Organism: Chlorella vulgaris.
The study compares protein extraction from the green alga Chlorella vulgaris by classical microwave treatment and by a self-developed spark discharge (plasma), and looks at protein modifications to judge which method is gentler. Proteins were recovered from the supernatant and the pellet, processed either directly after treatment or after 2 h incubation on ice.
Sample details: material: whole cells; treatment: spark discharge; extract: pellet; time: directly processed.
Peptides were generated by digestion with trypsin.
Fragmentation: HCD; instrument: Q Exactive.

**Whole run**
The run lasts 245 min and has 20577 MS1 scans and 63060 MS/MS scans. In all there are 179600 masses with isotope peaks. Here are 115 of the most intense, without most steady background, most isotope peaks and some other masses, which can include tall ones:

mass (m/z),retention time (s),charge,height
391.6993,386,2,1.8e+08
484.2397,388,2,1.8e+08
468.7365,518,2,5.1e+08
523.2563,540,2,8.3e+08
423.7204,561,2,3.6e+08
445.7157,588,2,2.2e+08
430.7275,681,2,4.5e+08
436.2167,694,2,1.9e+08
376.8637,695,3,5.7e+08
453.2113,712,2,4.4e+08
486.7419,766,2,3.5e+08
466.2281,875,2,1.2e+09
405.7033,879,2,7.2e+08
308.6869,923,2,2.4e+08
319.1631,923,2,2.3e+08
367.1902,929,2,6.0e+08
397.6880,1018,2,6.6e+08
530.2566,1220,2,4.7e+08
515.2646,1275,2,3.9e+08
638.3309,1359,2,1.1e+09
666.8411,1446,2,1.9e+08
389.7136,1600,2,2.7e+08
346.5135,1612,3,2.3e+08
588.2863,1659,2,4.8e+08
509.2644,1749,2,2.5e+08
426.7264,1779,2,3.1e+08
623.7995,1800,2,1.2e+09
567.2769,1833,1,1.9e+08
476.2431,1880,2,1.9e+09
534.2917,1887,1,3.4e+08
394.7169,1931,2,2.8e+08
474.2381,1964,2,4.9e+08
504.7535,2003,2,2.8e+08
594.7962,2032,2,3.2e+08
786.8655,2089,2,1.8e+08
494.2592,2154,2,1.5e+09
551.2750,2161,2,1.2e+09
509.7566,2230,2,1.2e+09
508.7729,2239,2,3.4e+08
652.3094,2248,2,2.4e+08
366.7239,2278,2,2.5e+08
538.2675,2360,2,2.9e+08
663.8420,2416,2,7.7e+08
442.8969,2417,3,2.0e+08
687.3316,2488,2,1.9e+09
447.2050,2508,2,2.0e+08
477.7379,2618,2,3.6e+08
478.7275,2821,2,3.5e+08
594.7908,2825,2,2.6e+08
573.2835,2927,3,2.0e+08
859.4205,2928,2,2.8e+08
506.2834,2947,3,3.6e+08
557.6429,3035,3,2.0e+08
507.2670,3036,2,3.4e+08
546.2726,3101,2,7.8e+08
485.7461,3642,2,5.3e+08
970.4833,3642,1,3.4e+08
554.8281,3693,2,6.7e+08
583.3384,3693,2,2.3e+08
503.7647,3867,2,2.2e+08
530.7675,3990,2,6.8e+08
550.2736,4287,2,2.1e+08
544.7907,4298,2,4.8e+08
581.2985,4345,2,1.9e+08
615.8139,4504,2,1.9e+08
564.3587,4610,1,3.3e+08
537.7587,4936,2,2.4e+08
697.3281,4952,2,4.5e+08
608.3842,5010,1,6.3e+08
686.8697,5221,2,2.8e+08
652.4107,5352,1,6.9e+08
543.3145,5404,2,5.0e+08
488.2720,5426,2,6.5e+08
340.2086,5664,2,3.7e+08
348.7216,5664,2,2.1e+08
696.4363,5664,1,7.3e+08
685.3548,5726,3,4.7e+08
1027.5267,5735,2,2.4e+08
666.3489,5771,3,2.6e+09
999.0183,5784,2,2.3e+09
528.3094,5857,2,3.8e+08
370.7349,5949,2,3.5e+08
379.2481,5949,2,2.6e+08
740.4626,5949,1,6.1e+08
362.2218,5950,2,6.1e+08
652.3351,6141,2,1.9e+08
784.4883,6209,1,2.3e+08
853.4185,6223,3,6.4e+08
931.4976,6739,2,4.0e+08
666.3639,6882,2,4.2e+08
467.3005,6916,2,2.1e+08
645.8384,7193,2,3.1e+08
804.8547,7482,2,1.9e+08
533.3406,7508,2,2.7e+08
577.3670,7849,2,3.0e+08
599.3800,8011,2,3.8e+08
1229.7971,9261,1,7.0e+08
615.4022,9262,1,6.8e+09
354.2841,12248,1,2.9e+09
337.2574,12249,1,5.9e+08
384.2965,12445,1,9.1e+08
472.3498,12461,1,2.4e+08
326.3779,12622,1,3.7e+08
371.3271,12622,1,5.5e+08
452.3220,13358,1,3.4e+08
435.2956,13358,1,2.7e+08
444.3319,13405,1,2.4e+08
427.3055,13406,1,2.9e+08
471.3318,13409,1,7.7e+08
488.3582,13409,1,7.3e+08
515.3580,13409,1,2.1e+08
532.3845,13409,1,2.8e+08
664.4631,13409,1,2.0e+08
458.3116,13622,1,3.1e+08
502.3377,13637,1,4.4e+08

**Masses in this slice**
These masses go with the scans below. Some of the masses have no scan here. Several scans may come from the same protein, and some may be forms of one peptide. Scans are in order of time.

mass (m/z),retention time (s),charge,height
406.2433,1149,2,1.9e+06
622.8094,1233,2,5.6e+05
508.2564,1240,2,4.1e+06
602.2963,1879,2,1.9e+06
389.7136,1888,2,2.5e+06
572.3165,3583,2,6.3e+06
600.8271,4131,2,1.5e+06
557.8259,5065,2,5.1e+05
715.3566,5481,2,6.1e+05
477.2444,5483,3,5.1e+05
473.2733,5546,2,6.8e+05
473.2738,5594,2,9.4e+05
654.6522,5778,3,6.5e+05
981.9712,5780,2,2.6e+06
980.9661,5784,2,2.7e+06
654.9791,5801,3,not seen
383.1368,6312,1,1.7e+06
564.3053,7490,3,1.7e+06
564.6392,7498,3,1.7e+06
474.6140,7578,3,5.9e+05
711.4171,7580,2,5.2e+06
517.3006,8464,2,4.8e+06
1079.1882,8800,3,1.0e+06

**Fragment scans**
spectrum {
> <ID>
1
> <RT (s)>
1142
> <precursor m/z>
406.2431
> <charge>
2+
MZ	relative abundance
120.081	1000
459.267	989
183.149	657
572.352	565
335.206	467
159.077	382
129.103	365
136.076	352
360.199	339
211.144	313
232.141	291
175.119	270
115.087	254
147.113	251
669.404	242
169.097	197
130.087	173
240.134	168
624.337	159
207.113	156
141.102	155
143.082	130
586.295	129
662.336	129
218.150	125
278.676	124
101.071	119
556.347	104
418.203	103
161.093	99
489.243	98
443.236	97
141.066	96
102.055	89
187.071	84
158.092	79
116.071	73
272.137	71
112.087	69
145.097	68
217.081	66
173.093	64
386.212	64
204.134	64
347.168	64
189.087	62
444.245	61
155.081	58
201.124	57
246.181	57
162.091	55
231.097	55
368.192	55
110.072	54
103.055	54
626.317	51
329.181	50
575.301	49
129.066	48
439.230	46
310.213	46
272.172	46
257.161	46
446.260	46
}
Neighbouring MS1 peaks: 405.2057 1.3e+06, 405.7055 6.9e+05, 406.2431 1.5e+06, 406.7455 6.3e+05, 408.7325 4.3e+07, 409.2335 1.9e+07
Matched peaks: y4 at 459.267, y5 at 572.352, y6^2 at 335.206, y3 at 360.199, y1 at 175.119, a2 at 115.087, y6 at 669.404, b3 at 240.134, b2 at 143.082, y1-17 at 158.092, y2-17 at 272.137, R-17 immonium at 112.087, internal PLV at 310.213
Proposed sequence: AAPLVANR
P(correct): 0.99

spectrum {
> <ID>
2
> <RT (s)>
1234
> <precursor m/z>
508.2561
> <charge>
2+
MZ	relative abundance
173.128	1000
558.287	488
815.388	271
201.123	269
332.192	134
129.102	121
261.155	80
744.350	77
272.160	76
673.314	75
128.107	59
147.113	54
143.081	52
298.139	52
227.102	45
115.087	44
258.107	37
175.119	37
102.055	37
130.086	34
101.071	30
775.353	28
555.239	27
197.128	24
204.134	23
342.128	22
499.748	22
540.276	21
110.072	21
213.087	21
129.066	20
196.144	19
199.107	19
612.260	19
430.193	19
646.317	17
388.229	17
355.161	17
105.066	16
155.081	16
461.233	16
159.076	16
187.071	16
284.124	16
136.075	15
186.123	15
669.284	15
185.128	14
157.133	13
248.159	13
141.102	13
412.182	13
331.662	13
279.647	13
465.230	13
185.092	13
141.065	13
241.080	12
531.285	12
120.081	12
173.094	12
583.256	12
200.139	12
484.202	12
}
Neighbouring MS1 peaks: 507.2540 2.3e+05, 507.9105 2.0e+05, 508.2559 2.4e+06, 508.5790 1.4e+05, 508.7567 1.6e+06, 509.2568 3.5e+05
Matched peaks: a2 at 173.128, y6 at 558.287, y9 at 815.388, b2 at 201.123, y4 at 332.192, y1-18 at 129.102, y3 at 261.155, y8 at 744.350, b3 at 272.160, y7 at 673.314, y1 at 147.113, internal AA at 143.081, internal PEA at 298.139, internal PE at 227.102, internal AA-28 at 115.087, internal AAD at 258.107, E immonium at 102.055, y1-17 at 130.086, internal AG-28 at 101.071, y2 at 204.134, internal DPE at 342.128, y6-18 at 540.276, internal DP at 213.087, internal AG at 129.066, internal PE-28 at 199.107, internal AADP at 355.161, y5 at 461.233, internal AD-28 at 159.076, internal AD at 187.071, internal ADP at 284.124, y2-18 at 186.123, internal IA at 185.128, internal IA-28 at 157.133, internal PEAGG at 412.182, y6^2 at 279.647, internal DP-28 at 185.092
Proposed sequence: SIAADPEAGGK
P(correct): 0.99

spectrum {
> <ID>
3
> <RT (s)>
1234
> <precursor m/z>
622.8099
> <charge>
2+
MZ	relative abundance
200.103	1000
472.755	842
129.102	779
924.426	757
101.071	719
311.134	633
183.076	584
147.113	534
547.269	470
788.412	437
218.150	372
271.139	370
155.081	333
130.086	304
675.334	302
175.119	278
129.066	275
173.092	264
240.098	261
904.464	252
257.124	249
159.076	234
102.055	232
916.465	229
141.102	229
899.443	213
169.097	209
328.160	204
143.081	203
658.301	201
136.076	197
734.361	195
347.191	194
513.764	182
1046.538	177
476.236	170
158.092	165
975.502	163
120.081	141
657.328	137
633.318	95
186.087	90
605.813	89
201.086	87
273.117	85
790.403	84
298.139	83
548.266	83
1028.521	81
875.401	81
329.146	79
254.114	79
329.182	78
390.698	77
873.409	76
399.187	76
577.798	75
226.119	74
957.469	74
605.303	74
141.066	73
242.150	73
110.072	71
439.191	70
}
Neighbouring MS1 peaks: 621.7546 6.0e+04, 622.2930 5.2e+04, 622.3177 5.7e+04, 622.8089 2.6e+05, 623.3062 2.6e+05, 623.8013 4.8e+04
Matched peaks: y1-18 at 129.102, Q immonium at 101.071, b3-18 at 311.134, b2-18 at 183.076, y1 at 147.113, y5 at 547.269, y7 at 788.412, y2 at 218.150, y1-17 at 130.086, y6 at 675.334, a2 at 173.092, a1 at 102.055, y8 at 916.465, y8-17 at 899.443, internal AQQ at 328.160, y6-17 at 658.301, y3 at 347.191, y9-18^2 at 513.764, y4 at 476.236, y6-18 at 657.328, b2 at 201.086, b3 at 329.146, y3-18 at 329.182, b4-18 at 439.191
Proposed sequence: EAQQLQAEEAK
P(correct): 0.99

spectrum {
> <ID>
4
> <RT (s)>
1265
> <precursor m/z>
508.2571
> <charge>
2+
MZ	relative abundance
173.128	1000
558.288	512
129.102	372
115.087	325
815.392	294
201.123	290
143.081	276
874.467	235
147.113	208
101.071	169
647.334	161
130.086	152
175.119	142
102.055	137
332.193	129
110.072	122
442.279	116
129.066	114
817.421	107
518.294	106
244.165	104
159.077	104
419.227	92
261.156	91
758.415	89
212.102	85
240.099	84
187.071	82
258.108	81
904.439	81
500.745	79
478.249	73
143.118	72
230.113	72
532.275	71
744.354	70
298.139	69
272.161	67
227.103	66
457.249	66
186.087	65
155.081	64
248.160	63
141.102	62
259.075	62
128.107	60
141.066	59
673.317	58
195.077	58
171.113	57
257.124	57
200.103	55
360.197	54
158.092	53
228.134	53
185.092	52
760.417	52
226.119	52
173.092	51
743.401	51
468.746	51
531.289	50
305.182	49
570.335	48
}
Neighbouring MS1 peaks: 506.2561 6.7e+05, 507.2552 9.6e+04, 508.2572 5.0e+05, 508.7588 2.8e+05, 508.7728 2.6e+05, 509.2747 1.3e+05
The same precursor as scan 2. Recurring here: scan 2's b3, y1, y3, y4, y6, y7, y8 and y9.
Matched peaks: a2 at 173.128, y6 at 558.288, y1-18 at 129.102, y9 at 815.392, b2 at 201.123, y1 at 147.113, y1-17 at 130.086, E immonium at 102.055, y4 at 332.193, a3 at 244.165, y3 at 261.156, internal AAD at 258.108, y8 at 744.354, internal PEA at 298.139, b3 at 272.161, internal AGG at 186.087, y7 at 673.317
Proposed sequence: SIAADPEAGGK
P(correct): 0.99
Probable co-eluting peptide: AAGGLEVNSAK/2 at m/z 508.77, with b2 at 143.081, b3 at 200.103, b4 at 257.124, y3 at 305.182, y4 at 419.227, y5 at 518.294, y6 at 647.334, y7 at 760.417, y9 at 874.467

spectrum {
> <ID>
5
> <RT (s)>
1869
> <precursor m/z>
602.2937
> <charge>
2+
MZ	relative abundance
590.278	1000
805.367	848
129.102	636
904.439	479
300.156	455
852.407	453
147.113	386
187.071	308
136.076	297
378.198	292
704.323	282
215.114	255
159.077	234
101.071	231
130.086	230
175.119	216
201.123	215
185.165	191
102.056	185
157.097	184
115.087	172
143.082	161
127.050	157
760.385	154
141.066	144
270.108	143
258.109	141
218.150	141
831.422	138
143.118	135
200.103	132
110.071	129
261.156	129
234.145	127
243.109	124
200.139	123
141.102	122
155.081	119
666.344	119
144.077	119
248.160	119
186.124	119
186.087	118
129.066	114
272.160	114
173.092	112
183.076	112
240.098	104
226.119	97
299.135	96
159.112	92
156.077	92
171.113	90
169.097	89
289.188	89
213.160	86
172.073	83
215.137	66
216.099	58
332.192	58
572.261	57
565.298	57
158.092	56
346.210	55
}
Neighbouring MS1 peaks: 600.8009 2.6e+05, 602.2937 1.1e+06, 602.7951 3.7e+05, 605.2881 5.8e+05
Matched peaks: y6 at 590.278, y8 at 805.367, y1-18 at 129.102, y9 at 904.439, b3 at 300.156, y1 at 147.113, b2 at 187.071, y4 at 378.198, y7 at 704.323, a2 at 159.077, y1-17 at 130.086, internal PDG at 270.108, y2 at 234.145, a3 at 272.160
Proposed sequence: ADIVTNPDGSSK
P(correct): 0.99

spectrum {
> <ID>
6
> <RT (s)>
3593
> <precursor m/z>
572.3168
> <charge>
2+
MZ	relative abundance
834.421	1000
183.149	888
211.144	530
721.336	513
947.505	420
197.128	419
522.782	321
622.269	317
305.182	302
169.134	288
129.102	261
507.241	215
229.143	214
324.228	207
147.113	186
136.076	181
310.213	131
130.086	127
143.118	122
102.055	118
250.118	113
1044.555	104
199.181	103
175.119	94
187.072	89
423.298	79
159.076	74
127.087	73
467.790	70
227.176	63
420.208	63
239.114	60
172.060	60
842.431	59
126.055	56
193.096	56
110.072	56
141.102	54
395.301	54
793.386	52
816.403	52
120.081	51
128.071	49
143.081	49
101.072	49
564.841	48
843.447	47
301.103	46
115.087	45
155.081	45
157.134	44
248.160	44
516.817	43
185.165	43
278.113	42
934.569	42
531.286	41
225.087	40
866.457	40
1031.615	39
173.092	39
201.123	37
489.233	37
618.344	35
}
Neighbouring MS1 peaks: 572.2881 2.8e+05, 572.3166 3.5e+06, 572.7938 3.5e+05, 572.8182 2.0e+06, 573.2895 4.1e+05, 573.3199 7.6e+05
Matched peaks: y8 at 834.421, internal PI-28 at 183.149, internal PI at 211.144, y7 at 721.336, y9 at 947.505, b2 at 197.128, y10^2 at 522.782, y6 at 622.269, y3 at 305.182, a2 at 169.134, y1-18 at 129.102, y5 at 507.241, internal PIL at 324.228, y1 at 147.113, b3 at 310.213, y1-17 at 130.086, y10 at 1044.555, internal IL-28 at 199.181, b4 at 423.298, internal GT at 159.076, internal IL at 227.176, y4 at 420.208, a4 at 395.301, y8-18 at 816.403, y2 at 248.160, y5-18 at 489.233
Proposed sequence: VPILVDSDGTK
P(correct): 0.99

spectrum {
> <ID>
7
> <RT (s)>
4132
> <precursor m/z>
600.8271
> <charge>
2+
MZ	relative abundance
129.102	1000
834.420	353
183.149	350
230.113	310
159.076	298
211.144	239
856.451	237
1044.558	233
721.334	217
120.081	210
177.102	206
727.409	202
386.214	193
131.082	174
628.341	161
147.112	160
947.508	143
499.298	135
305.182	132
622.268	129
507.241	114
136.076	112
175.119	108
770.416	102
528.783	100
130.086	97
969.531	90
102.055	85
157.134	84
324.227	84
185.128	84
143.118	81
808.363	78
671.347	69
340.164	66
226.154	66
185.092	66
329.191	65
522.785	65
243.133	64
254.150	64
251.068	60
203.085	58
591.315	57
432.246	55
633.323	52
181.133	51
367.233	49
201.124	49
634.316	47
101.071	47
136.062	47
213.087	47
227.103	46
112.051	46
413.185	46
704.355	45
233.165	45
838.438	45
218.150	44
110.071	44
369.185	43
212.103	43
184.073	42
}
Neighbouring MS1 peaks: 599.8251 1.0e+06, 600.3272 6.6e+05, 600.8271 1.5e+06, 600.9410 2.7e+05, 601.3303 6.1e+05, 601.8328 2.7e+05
Compared with scan 6, the neutral mass is about 57.02 Da heavier. Shared peaks include that scan's y3, y5, y6, y7, y8, y9, y10 and y10^2. Moved by the same mass: scan 6's b2 to 254.150, b3 to 367.233.
Matched peaks: a1 at 129.102, y8 at 834.420, y10 at 1044.558, y7 at 721.334, y1 at 147.112, y9 at 947.508, y3 at 305.182, y6 at 622.268, y5 at 507.241, y1-17 at 130.086, internal PIL at 324.227, a2 at 226.154, y10^2 at 522.785, b2 at 254.150, b3 at 367.233
Proposed sequence: [Carbamidomethyl]-VPILVDSDGTK
P(correct): 0.85

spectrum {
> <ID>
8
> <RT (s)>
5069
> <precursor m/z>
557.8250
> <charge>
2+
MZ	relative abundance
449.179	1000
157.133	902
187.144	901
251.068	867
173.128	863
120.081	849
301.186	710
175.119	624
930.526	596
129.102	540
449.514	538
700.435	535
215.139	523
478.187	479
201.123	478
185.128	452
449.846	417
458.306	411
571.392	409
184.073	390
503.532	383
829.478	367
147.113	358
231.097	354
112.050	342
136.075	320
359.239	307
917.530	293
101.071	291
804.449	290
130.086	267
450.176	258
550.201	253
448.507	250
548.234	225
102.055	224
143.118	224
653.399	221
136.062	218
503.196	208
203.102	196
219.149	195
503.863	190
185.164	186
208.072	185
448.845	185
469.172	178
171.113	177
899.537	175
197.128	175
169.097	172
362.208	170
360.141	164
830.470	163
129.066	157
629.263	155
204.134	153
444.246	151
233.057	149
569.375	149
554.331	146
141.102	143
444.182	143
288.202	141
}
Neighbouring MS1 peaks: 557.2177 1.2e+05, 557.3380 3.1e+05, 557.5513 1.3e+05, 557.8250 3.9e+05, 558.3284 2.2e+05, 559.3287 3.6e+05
Matched peaks: a2 at 157.133, y1 at 175.119, y8 at 930.526, y6 at 700.435, b2 at 185.128, y4 at 458.306, y5 at 571.392, y7 at 829.478, y3 at 359.239, E immonium at 102.055, internal TEE at 360.141, y2 at 288.202
Proposed sequence: ALTEELVAIR
P(correct): 0.99

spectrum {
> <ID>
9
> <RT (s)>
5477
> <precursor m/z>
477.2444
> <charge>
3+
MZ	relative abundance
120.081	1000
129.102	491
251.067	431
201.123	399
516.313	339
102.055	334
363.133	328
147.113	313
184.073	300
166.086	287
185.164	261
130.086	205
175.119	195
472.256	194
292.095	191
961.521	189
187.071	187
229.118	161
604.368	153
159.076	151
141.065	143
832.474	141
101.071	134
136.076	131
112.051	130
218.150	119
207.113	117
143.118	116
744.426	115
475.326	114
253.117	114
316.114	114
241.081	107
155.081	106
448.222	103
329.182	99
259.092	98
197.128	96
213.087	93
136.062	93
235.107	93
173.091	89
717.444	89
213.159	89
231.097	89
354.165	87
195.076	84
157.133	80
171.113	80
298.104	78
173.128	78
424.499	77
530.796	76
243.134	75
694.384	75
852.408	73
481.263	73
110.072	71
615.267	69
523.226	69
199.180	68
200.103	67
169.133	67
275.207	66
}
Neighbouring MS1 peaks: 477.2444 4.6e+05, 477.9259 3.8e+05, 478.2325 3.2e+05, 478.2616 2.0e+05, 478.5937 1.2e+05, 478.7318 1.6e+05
Matched peaks: y1-18 at 129.102, y2-17 at 201.123, y5 at 516.313, E immonium at 102.055, y1 at 147.113, y1-17 at 130.086, b2 at 187.071, a2 at 159.076, Q immonium at 101.071, y2 at 218.150, y7 at 744.426, b3 at 316.114, y3-17 at 329.182, b3-18 at 298.104, b6 at 615.267
Proposed sequence: GEEADLADLGLQAK
P(correct): 0.99
Probable co-eluting peptide: EELVEDIESLKK/3 at m/z 477.92, with b2 at 259.092, y2 at 275.207, y4 at 475.326, y5 at 604.368, y7 at 832.474, y8 at 961.521

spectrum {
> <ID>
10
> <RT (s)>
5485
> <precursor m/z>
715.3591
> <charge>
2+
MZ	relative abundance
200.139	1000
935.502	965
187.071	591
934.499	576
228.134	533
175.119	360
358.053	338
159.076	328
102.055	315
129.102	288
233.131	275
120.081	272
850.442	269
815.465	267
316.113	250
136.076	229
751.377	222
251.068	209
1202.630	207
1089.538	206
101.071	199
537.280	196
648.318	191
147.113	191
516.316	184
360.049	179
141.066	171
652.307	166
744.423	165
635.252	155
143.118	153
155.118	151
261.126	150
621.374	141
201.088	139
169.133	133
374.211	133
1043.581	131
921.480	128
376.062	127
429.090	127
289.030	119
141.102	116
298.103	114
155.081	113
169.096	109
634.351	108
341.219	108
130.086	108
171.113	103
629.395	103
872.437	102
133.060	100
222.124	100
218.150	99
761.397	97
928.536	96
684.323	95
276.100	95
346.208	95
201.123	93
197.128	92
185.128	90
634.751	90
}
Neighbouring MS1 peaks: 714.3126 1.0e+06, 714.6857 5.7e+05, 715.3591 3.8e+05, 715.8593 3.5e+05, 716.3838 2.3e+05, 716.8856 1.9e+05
The same neutral mass as scan 9, in a different charge state and at about the same time. Shared peaks include that scan's b2, b3, y1, y2, y5 and y7.
Matched peaks: y2-18 at 200.139, b2 at 187.071, a2 at 159.076, E immonium at 102.055, y1-18 at 129.102, y8 at 815.465, b3 at 316.113, Q immonium at 101.071, y1 at 147.113, y5 at 516.316, y7 at 744.423, y10 at 1043.581, b3-18 at 298.103, y1-17 at 130.086, y6 at 629.395, y2 at 218.150, y9 at 928.536, y3 at 346.208, y2-17 at 201.123
Proposed sequence: GEEADLADLGLQAK
P(correct): 0.99

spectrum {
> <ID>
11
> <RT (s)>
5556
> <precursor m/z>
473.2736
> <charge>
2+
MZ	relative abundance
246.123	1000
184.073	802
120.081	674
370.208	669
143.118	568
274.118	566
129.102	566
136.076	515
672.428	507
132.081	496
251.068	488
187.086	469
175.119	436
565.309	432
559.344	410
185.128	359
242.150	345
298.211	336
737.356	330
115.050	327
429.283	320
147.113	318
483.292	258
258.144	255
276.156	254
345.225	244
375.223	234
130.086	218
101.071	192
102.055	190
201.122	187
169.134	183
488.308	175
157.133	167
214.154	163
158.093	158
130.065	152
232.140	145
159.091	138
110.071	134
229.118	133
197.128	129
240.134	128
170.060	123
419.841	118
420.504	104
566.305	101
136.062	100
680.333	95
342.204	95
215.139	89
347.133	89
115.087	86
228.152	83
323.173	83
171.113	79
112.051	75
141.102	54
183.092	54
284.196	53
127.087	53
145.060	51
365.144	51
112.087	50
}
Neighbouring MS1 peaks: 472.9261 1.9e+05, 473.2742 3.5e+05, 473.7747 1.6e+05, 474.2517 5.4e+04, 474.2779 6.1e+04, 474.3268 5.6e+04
Matched peaks: a2 at 246.123, b2 at 274.118, y1-18 at 129.102, y6 at 672.428, y5 at 559.344, internal IAL at 298.211, y1 at 147.113, y2-18 at 258.144, y2 at 276.156, y3 at 375.223, y1-17 at 130.086, E immonium at 102.055, y4 at 488.308, W immonium at 159.091, internal LVE at 342.204, internal ALV at 284.196
Proposed sequence: SWIALVEK
P(correct): 0.99

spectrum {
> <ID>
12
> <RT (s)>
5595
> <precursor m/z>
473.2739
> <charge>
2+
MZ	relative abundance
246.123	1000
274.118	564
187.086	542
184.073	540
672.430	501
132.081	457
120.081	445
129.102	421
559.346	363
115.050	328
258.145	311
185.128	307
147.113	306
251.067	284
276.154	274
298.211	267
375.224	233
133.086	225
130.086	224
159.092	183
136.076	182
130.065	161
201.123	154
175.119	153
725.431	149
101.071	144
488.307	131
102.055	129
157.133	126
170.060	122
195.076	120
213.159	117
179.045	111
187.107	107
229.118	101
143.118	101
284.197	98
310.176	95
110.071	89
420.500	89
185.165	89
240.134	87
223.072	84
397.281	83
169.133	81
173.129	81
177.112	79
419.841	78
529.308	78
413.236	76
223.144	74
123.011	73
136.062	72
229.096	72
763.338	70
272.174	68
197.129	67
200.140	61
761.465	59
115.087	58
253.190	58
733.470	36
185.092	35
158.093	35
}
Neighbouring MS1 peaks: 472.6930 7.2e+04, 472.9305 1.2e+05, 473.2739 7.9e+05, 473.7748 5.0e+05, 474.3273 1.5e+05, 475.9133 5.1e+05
The same precursor as scan 11. Recurring here: scan 11's b2, y1, y2, y3, y4, y5 and y6.
Matched peaks: a2 at 246.123, b2 at 274.118, y6 at 672.430, y1-18 at 129.102, y5 at 559.346, y2-18 at 258.145, y1 at 147.113, y2 at 276.154, internal IAL at 298.211, y3 at 375.224, y1-17 at 130.086, W immonium at 159.092, y4 at 488.307, E immonium at 102.055, internal ALV at 284.197, internal IALV at 397.281, internal ALVE at 413.236
Proposed sequence: SWIALVEK
P(correct): 0.99

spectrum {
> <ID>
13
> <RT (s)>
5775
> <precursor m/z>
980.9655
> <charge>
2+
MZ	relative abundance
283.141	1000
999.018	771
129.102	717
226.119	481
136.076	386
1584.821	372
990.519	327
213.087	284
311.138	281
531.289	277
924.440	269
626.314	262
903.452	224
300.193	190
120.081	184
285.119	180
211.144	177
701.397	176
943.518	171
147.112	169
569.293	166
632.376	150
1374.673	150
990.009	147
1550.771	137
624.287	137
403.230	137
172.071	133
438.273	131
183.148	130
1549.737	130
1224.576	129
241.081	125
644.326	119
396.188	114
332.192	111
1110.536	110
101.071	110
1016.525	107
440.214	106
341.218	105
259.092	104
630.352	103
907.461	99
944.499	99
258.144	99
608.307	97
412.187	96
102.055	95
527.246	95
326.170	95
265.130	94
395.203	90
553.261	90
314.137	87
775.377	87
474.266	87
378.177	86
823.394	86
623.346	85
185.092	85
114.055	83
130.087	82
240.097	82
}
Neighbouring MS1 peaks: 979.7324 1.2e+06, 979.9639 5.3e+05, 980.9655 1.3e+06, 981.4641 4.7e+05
Matched peaks: a2 at 283.141, y1-18 at 129.102, Y immonium at 136.076, b2 at 311.138, y8 at 924.440, internal PDLNSV at 626.314, F immonium at 120.081, y1 at 147.112, y5 at 624.287, y14 at 1549.737, y11 at 1224.576, y10 at 1110.536, Q immonium at 101.071, internal PDLN at 440.214, y2-18 at 258.144, b3 at 412.187, E immonium at 102.055, internal PDLNS at 527.246, internal PDL at 326.170, y4 at 553.261, internal TPD at 314.137, y14^2 at 775.377, y7 at 823.394, y1-17 at 130.087
Proposed sequence: YFTPDLNSVTAQANYEK
P(correct): 0.99

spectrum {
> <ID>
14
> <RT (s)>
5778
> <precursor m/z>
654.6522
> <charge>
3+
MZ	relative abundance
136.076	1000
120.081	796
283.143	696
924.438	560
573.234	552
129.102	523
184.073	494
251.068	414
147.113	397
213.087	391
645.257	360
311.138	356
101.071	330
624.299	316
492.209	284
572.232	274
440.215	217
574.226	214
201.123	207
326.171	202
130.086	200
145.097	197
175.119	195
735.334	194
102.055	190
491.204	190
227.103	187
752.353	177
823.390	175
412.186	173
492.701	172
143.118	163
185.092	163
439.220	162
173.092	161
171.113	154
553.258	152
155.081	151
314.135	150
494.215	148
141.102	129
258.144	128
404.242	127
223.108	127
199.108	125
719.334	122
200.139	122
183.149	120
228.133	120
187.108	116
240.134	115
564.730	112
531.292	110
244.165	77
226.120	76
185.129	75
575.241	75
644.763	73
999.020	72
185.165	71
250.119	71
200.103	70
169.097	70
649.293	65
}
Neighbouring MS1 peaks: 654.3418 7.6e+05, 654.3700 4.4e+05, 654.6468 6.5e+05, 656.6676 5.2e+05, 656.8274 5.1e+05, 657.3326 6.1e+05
Matched peaks: Y immonium at 136.076, F immonium at 120.081, a2 at 283.143, y8 at 924.438, y1-18 at 129.102, y1 at 147.113, b2 at 311.138, Q immonium at 101.071, y5 at 624.299, internal PDLN at 440.215, internal PDL at 326.171, y1-17 at 130.086, y6-17 at 735.334, E immonium at 102.055, y6 at 752.353, y7 at 823.390, b3 at 412.186, y3 at 439.220, y4 at 553.258, internal TPD at 314.135, y2-18 at 258.144, b6-18 at 719.334
Proposed sequence: YFTPDLNSVTAQANYEK with an M+1 precursor
P(correct): 0.98

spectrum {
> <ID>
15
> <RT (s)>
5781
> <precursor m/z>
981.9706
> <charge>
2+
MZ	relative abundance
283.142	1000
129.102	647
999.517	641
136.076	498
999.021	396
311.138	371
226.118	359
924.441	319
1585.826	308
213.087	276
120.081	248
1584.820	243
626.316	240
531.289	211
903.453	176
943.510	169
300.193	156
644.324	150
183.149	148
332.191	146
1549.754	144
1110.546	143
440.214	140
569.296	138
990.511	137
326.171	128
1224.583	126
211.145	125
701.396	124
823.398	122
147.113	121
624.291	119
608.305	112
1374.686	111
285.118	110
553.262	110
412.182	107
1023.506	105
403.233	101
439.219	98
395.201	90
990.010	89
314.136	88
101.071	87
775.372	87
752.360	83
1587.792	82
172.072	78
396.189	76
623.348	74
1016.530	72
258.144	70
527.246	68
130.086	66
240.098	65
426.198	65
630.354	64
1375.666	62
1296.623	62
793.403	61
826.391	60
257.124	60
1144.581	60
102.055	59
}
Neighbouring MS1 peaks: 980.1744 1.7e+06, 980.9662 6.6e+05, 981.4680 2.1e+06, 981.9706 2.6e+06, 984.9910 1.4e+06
Matched peaks: a2 at 283.142, y1-18 at 129.102, Y immonium at 136.076, b2 at 311.138, y8 at 924.441, F immonium at 120.081, internal PDLNSV at 626.316, y14 at 1549.754, y10 at 1110.546, internal PDLN at 440.214, internal PDL at 326.171, y11 at 1224.583, y7 at 823.398, y1 at 147.113, y5 at 624.291, y4 at 553.262, b3 at 412.182, y9 at 1023.506, y3 at 439.219, internal TPD at 314.136, Q immonium at 101.071, y14^2 at 775.372, y6 at 752.360, y2-18 at 258.144, internal PDLNS at 527.246, y1-17 at 130.086, E immonium at 102.055
Proposed sequence: YFTPDLNSVTAQANYEK with an M+2 precursor
P(correct): 0.99

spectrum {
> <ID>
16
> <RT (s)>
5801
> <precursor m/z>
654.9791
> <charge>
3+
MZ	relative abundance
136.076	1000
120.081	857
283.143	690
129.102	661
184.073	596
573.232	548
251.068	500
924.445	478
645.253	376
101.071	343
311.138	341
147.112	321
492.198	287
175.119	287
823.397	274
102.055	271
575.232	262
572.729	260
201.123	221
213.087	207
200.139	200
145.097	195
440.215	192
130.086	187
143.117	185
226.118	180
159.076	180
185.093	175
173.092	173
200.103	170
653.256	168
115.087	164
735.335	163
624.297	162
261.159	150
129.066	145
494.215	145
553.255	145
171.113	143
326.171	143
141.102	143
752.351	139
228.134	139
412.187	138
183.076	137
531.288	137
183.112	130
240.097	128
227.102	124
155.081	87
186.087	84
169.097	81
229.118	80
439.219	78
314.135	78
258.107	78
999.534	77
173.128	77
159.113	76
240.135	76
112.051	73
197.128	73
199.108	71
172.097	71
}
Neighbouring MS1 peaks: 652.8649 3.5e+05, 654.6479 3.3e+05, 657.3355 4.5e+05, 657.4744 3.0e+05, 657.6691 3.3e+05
Matched peaks: Y immonium at 136.076, F immonium at 120.081, a2 at 283.143, y1-18 at 129.102, y8 at 924.445, Q immonium at 101.071, b2 at 311.138, y1 at 147.112, y7 at 823.397, E immonium at 102.055, y1-17 at 130.086, y6-17 at 735.335, y5 at 624.297, y4 at 553.255, internal PDL at 326.171, y6 at 752.351, b3 at 412.187, y3 at 439.219, internal TPD at 314.135
Proposed sequence: YFTPDLN[Deamidated]SVTAQANYEK with an M+1 precursor
P(correct): 0.60
Runners-up: YFTPDLNSVTAQANYEK with an M+2 precursor [0.30]
Either deamidation, or the instrument picked a heavier isotope.

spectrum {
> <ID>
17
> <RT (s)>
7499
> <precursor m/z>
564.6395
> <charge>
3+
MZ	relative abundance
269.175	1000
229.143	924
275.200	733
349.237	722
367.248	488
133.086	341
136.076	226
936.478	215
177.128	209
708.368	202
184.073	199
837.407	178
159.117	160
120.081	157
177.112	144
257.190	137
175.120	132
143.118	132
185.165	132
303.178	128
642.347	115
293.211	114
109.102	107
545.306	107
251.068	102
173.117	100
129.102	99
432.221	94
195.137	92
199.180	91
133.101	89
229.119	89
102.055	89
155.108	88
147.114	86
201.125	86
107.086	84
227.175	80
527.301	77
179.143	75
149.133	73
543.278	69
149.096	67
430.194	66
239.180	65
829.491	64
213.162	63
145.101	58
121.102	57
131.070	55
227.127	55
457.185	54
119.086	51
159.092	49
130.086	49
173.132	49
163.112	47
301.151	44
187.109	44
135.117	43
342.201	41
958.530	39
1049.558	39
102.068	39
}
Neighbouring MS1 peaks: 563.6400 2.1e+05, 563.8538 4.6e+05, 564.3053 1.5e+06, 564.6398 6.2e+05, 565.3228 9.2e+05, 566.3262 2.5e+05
Matched peaks: Y immonium at 136.076, y7 at 936.478, y5 at 708.368, y6 at 837.407, y1 at 175.120, a2 at 185.165, y2 at 303.178, b6 at 642.347, y4 at 545.306, y3 at 432.221, E immonium at 102.055, y4-18 at 527.301, b5 at 543.278, b2 at 213.162, b3 at 342.201, y8 at 1049.558
Proposed sequence: LVESNVIVEYLEQR with an M+1 precursor
P(correct): 0.99

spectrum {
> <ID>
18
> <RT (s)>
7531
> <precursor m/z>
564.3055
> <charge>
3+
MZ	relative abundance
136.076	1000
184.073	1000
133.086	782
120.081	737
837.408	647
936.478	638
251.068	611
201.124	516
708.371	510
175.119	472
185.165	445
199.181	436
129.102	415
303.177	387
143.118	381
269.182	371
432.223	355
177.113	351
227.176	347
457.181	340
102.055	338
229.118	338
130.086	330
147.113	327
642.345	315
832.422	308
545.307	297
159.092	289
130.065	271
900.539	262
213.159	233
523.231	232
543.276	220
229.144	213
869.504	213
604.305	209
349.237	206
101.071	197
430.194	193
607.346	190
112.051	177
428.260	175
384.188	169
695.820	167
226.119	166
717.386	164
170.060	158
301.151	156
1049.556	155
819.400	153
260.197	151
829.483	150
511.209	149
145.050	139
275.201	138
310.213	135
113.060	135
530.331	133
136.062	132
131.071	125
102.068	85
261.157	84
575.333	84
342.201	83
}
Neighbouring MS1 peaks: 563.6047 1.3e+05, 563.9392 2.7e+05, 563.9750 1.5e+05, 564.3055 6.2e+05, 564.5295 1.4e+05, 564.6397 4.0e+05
Matched peaks: Y immonium at 136.076, y6 at 837.408, y7 at 936.478, y5 at 708.371, y1 at 175.119, a2 at 185.165, y2 at 303.177, y3 at 432.223, E immonium at 102.055, b6 at 642.345, y4 at 545.307, b2 at 213.159, b5 at 543.276, Q immonium at 101.071, internal VESN at 430.194, internal SNV at 301.151, y8 at 1049.556, y6-18 at 819.400, b3 at 342.201
Proposed sequence: LVESNVIVEYLEQR
P(correct): 0.99

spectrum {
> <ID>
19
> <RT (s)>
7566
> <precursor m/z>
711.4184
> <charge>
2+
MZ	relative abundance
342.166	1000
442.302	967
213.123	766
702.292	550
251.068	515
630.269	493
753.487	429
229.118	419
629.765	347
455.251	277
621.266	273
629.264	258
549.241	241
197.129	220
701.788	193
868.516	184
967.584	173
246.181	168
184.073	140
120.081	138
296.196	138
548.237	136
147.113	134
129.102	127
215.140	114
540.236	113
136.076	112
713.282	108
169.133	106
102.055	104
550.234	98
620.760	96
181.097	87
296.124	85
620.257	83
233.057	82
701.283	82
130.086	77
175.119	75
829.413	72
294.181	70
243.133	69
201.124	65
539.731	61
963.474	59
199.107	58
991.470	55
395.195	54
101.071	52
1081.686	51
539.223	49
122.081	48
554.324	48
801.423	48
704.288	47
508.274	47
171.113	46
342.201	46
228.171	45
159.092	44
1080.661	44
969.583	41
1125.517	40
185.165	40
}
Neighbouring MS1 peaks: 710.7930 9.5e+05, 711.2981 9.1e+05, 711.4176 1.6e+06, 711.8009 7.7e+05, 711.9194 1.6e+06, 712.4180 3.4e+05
Matched peaks: b3 at 342.166, y4 at 442.302, b2 at 213.123, y7 at 753.487, b4 at 455.251, y8 at 868.516, y9 at 967.584, y2 at 246.181, internal PVV at 296.196, y1 at 147.113, y1-18 at 129.102, E immonium at 102.055, y1-17 at 130.086, b5 at 554.324, internal VEI at 342.201, y2-18 at 228.171, y10 at 1080.661
Proposed sequence: [Acetyl]-AVEIVDPTIPVVK
P(correct): 0.99

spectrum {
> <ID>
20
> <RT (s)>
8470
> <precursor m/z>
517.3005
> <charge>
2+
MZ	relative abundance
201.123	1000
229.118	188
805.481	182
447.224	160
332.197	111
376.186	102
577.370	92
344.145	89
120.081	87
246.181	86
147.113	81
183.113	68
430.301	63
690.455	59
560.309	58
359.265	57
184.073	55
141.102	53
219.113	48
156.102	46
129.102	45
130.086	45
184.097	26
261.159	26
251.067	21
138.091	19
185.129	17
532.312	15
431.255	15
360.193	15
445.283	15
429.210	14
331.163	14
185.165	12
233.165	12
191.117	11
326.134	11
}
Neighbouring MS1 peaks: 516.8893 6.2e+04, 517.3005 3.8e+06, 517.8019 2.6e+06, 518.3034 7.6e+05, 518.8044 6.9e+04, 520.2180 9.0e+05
Matched peaks: a2 at 201.123, b2 at 229.118, y7 at 805.481, internal DLFA at 447.224, internal LFA at 332.197, internal DLF at 376.186, y5 at 577.370, b3 at 344.145, F immonium at 120.081, y2 at 246.181, y1 at 147.113, y4 at 430.301, y6 at 690.455, y3 at 359.265, internal FA at 219.113, y1-18 at 129.102, y1-17 at 130.086, internal LF at 261.159, internal AL at 185.129, internal LFAL at 445.283, internal LF-28 at 233.165, internal FA-28 at 191.117, b3-18 at 326.134
Proposed sequence: DLDLFALVK
P(correct): 0.99

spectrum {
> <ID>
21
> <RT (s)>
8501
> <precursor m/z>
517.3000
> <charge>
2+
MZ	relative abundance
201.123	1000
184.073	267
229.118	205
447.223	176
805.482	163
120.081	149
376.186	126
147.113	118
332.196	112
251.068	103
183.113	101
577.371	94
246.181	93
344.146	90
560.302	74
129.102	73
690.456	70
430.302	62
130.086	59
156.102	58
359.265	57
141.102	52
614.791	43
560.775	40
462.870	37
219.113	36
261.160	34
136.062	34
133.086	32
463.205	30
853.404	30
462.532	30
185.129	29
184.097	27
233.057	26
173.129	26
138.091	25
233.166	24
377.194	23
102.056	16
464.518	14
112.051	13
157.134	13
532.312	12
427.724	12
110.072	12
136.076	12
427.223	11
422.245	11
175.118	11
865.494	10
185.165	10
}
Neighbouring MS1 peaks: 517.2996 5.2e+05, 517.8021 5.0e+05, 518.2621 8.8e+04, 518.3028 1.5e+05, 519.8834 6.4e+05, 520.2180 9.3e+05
The same precursor as scan 20. Shared peaks include scan 20's b3, y1, y2, y3, y4, y5, y6 and y7.
Matched peaks: a2 at 201.123, b2 at 229.118, internal DLFA at 447.223, y7 at 805.482, F immonium at 120.081, internal DLF at 376.186, y1 at 147.113, internal LFA at 332.196, y5 at 577.371, y2 at 246.181, b3 at 344.146, y1-18 at 129.102, y6 at 690.456, y4 at 430.302, y1-17 at 130.086, y3 at 359.265, internal FA at 219.113, internal LF at 261.160, internal AL at 185.129, internal LF-28 at 233.166, internal AL-28 at 157.134
Proposed sequence: DLDLFALVK
P(correct): 0.99

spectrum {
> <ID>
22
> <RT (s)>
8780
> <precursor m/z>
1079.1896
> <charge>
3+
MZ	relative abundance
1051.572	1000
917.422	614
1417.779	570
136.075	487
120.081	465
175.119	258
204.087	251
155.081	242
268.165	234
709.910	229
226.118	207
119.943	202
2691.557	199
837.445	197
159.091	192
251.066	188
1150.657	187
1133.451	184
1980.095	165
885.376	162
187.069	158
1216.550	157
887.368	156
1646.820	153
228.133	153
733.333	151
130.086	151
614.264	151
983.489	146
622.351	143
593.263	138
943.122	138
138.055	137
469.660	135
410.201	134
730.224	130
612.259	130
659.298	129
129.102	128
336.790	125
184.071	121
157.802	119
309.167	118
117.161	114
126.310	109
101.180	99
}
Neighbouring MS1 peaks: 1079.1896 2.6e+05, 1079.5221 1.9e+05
Matched peaks: y10 at 1051.572, y14 at 1417.779, F immonium at 120.081, internal PGL at 268.165, y8 at 837.445, y11 at 1150.657, b11 at 1133.451, internal AGV at 228.133, y1-17 at 130.086, y6 at 622.351, y1-18 at 129.102
Proposed sequence: QDGDGSPLSM[Oxidation]EAASAGVNNPGLVTLSQAFGSIK with an M+1 precursor
P(correct): 0.50
Runners-up: QDGDGSPLSM[Oxidation]EAASAGVNN[Deamidated]PGLVTLSQAFGSIK [0.05]
Either deamidation, or the instrument picked a heavier isotope.

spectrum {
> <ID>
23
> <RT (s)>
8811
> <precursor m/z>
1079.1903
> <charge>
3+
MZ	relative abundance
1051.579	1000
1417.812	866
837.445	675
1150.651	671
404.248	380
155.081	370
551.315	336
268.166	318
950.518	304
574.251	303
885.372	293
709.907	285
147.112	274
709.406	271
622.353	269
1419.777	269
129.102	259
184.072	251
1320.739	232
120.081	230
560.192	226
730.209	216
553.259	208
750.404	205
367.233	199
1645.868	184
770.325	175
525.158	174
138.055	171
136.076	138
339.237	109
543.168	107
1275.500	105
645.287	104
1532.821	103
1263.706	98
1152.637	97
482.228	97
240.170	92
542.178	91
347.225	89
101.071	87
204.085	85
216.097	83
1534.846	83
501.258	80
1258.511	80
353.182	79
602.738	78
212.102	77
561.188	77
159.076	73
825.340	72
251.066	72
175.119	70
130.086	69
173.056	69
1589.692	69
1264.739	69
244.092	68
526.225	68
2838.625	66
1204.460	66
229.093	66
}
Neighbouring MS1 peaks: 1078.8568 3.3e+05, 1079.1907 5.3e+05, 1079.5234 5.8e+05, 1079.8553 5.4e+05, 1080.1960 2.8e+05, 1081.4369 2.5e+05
Matched peaks: y10 at 1051.579, y14 at 1417.812, y8 at 837.445, y11 at 1150.651, y4 at 404.248, internal PG at 155.081, y5 at 551.315, internal PGL at 268.166, y9 at 950.518, internal PLSM[Oxidation]E at 574.251, y14^2 13C at 709.907, y1 at 147.112, y14^2 at 709.406, y6 at 622.353, y1-18 at 129.102, y13 at 1320.739, F immonium at 120.081, b6 at 560.192, y7 at 750.404, internal PGLV at 367.233, y16 at 1645.868, b8 at 770.325, b6-17 at 543.168, b13 at 1275.500, internal PLSM[Oxidation]EA at 645.287, y12 at 1263.706, b6-18 at 542.178, y3 at 347.225, a1 at 101.071, a2 at 216.097, b13-17 at 1258.511, internal NP at 212.102, internal AS at 159.076, y1-17 at 130.086, internal DG at 173.056, b17 at 1589.692, b2 at 244.092, b12 at 1204.460, internal NN at 229.093
Proposed sequence: QDGDGSPLSM[Oxidation]EAASAGVNNPGLVTLSQAFGSIK with an M+1 precursor
P(correct): 0.90
Runners-up: QDGDGSPLSM[Oxidation]EAASAGVNN[Deamidated]PGLVTLSQAFGSIK [0.05]
Either deamidation, or the instrument picked a heavier isotope.

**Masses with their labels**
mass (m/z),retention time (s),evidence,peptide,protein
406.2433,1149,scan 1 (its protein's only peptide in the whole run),AAPLVANR,Uncharacterized protein (A0A9D4Z2W5) (rests on one peptide)
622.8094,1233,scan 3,EAQQLQAEEAK,Uncharacterized protein (A0A9D4TF45)
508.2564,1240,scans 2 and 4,SIAADPEAGGK,Glutathione S-transferase (A0A9D4Z1L2)
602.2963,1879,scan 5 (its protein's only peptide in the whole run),ADIVTNPDGSSK,RRM domain-containing protein (A0A9D4Z0Q6) (rests on one peptide)
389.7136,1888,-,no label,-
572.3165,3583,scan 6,VPILVDSDGTK,Glutathione S-transferase (A0A9D4Z1L2)
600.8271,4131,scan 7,[Carbamidomethyl]-VPILVDSDGTK,Glutathione S-transferase (A0A9D4Z1L2)
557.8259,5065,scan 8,ALTEELVAIR,Uncharacterized protein (A0A9D4TF45)
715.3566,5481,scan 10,GEEADLADLGLQAK,Uncharacterized protein (A0A9D4TF45)
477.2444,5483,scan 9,GEEADLADLGLQAK,Uncharacterized protein (A0A9D4TF45)
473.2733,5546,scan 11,SWIALVEK,Glutathione S-transferase (A0A9D4Z1L2)
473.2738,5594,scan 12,SWIALVEK,Glutathione S-transferase (A0A9D4Z1L2)
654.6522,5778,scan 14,YFTPDLNSVTAQANYEK with an M+1 precursor,Coatomer subunit zeta (A0A9D4TUE8)
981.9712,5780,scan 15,YFTPDLNSVTAQANYEK with an M+2 precursor,Coatomer subunit zeta (A0A9D4TUE8)
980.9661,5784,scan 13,YFTPDLNSVTAQANYEK,Coatomer subunit zeta (A0A9D4TUE8)
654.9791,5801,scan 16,YFTPDLN[Deamidated]SVTAQANYEK with an M+1 precursor (uncertain),Coatomer subunit zeta (A0A9D4TUE8)
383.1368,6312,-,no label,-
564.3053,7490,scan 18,LVESNVIVEYLEQR,Glutathione S-transferase (A0A9D4Z1L2)
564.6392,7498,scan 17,LVESNVIVEYLEQR with an M+1 precursor,Glutathione S-transferase (A0A9D4Z1L2)
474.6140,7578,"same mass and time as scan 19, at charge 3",[Acetyl]-AVEIVDPTIPVVK,Coatomer subunit zeta (A0A9D4TUE8)
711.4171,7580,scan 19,[Acetyl]-AVEIVDPTIPVVK,Coatomer subunit zeta (A0A9D4TUE8)
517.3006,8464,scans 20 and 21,DLDLFALVK,Glutathione S-transferase (A0A9D4Z1L2)
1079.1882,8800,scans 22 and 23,QDGDGSPLSM[Oxidation]EAASAGVNNPGLVTLSQAFGSIK with an M+1 precursor,Coatomer subunit zeta (A0A9D4TUE8)

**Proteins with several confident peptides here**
- Scans 2, 4, 6, 7, 11, 12, 17, 18, 20 and 21: 5 peptides of Glutathione S-transferase (D9Q98_000394, A0A9D4Z1L2). These scans cover residues 19-26, 50-85 and 187-195 of its 240 residues.
- Scans 3, 8, 9 and 10: 3 peptides of Uncharacterized protein (D9Q98_009811, A0A9D4TF45). These scans cover residues 15-24, 476-486 and 566-579 of its 593 residues.
- Scans 13, 14, 15, 16, 19 and 23: 3 peptides of Coatomer subunit zeta (D9Q98_002891, A0A9D4TUE8). These scans cover residues 2-14, 30-46 and 154-186 of its 195 residues. Scan 22 may belong here too.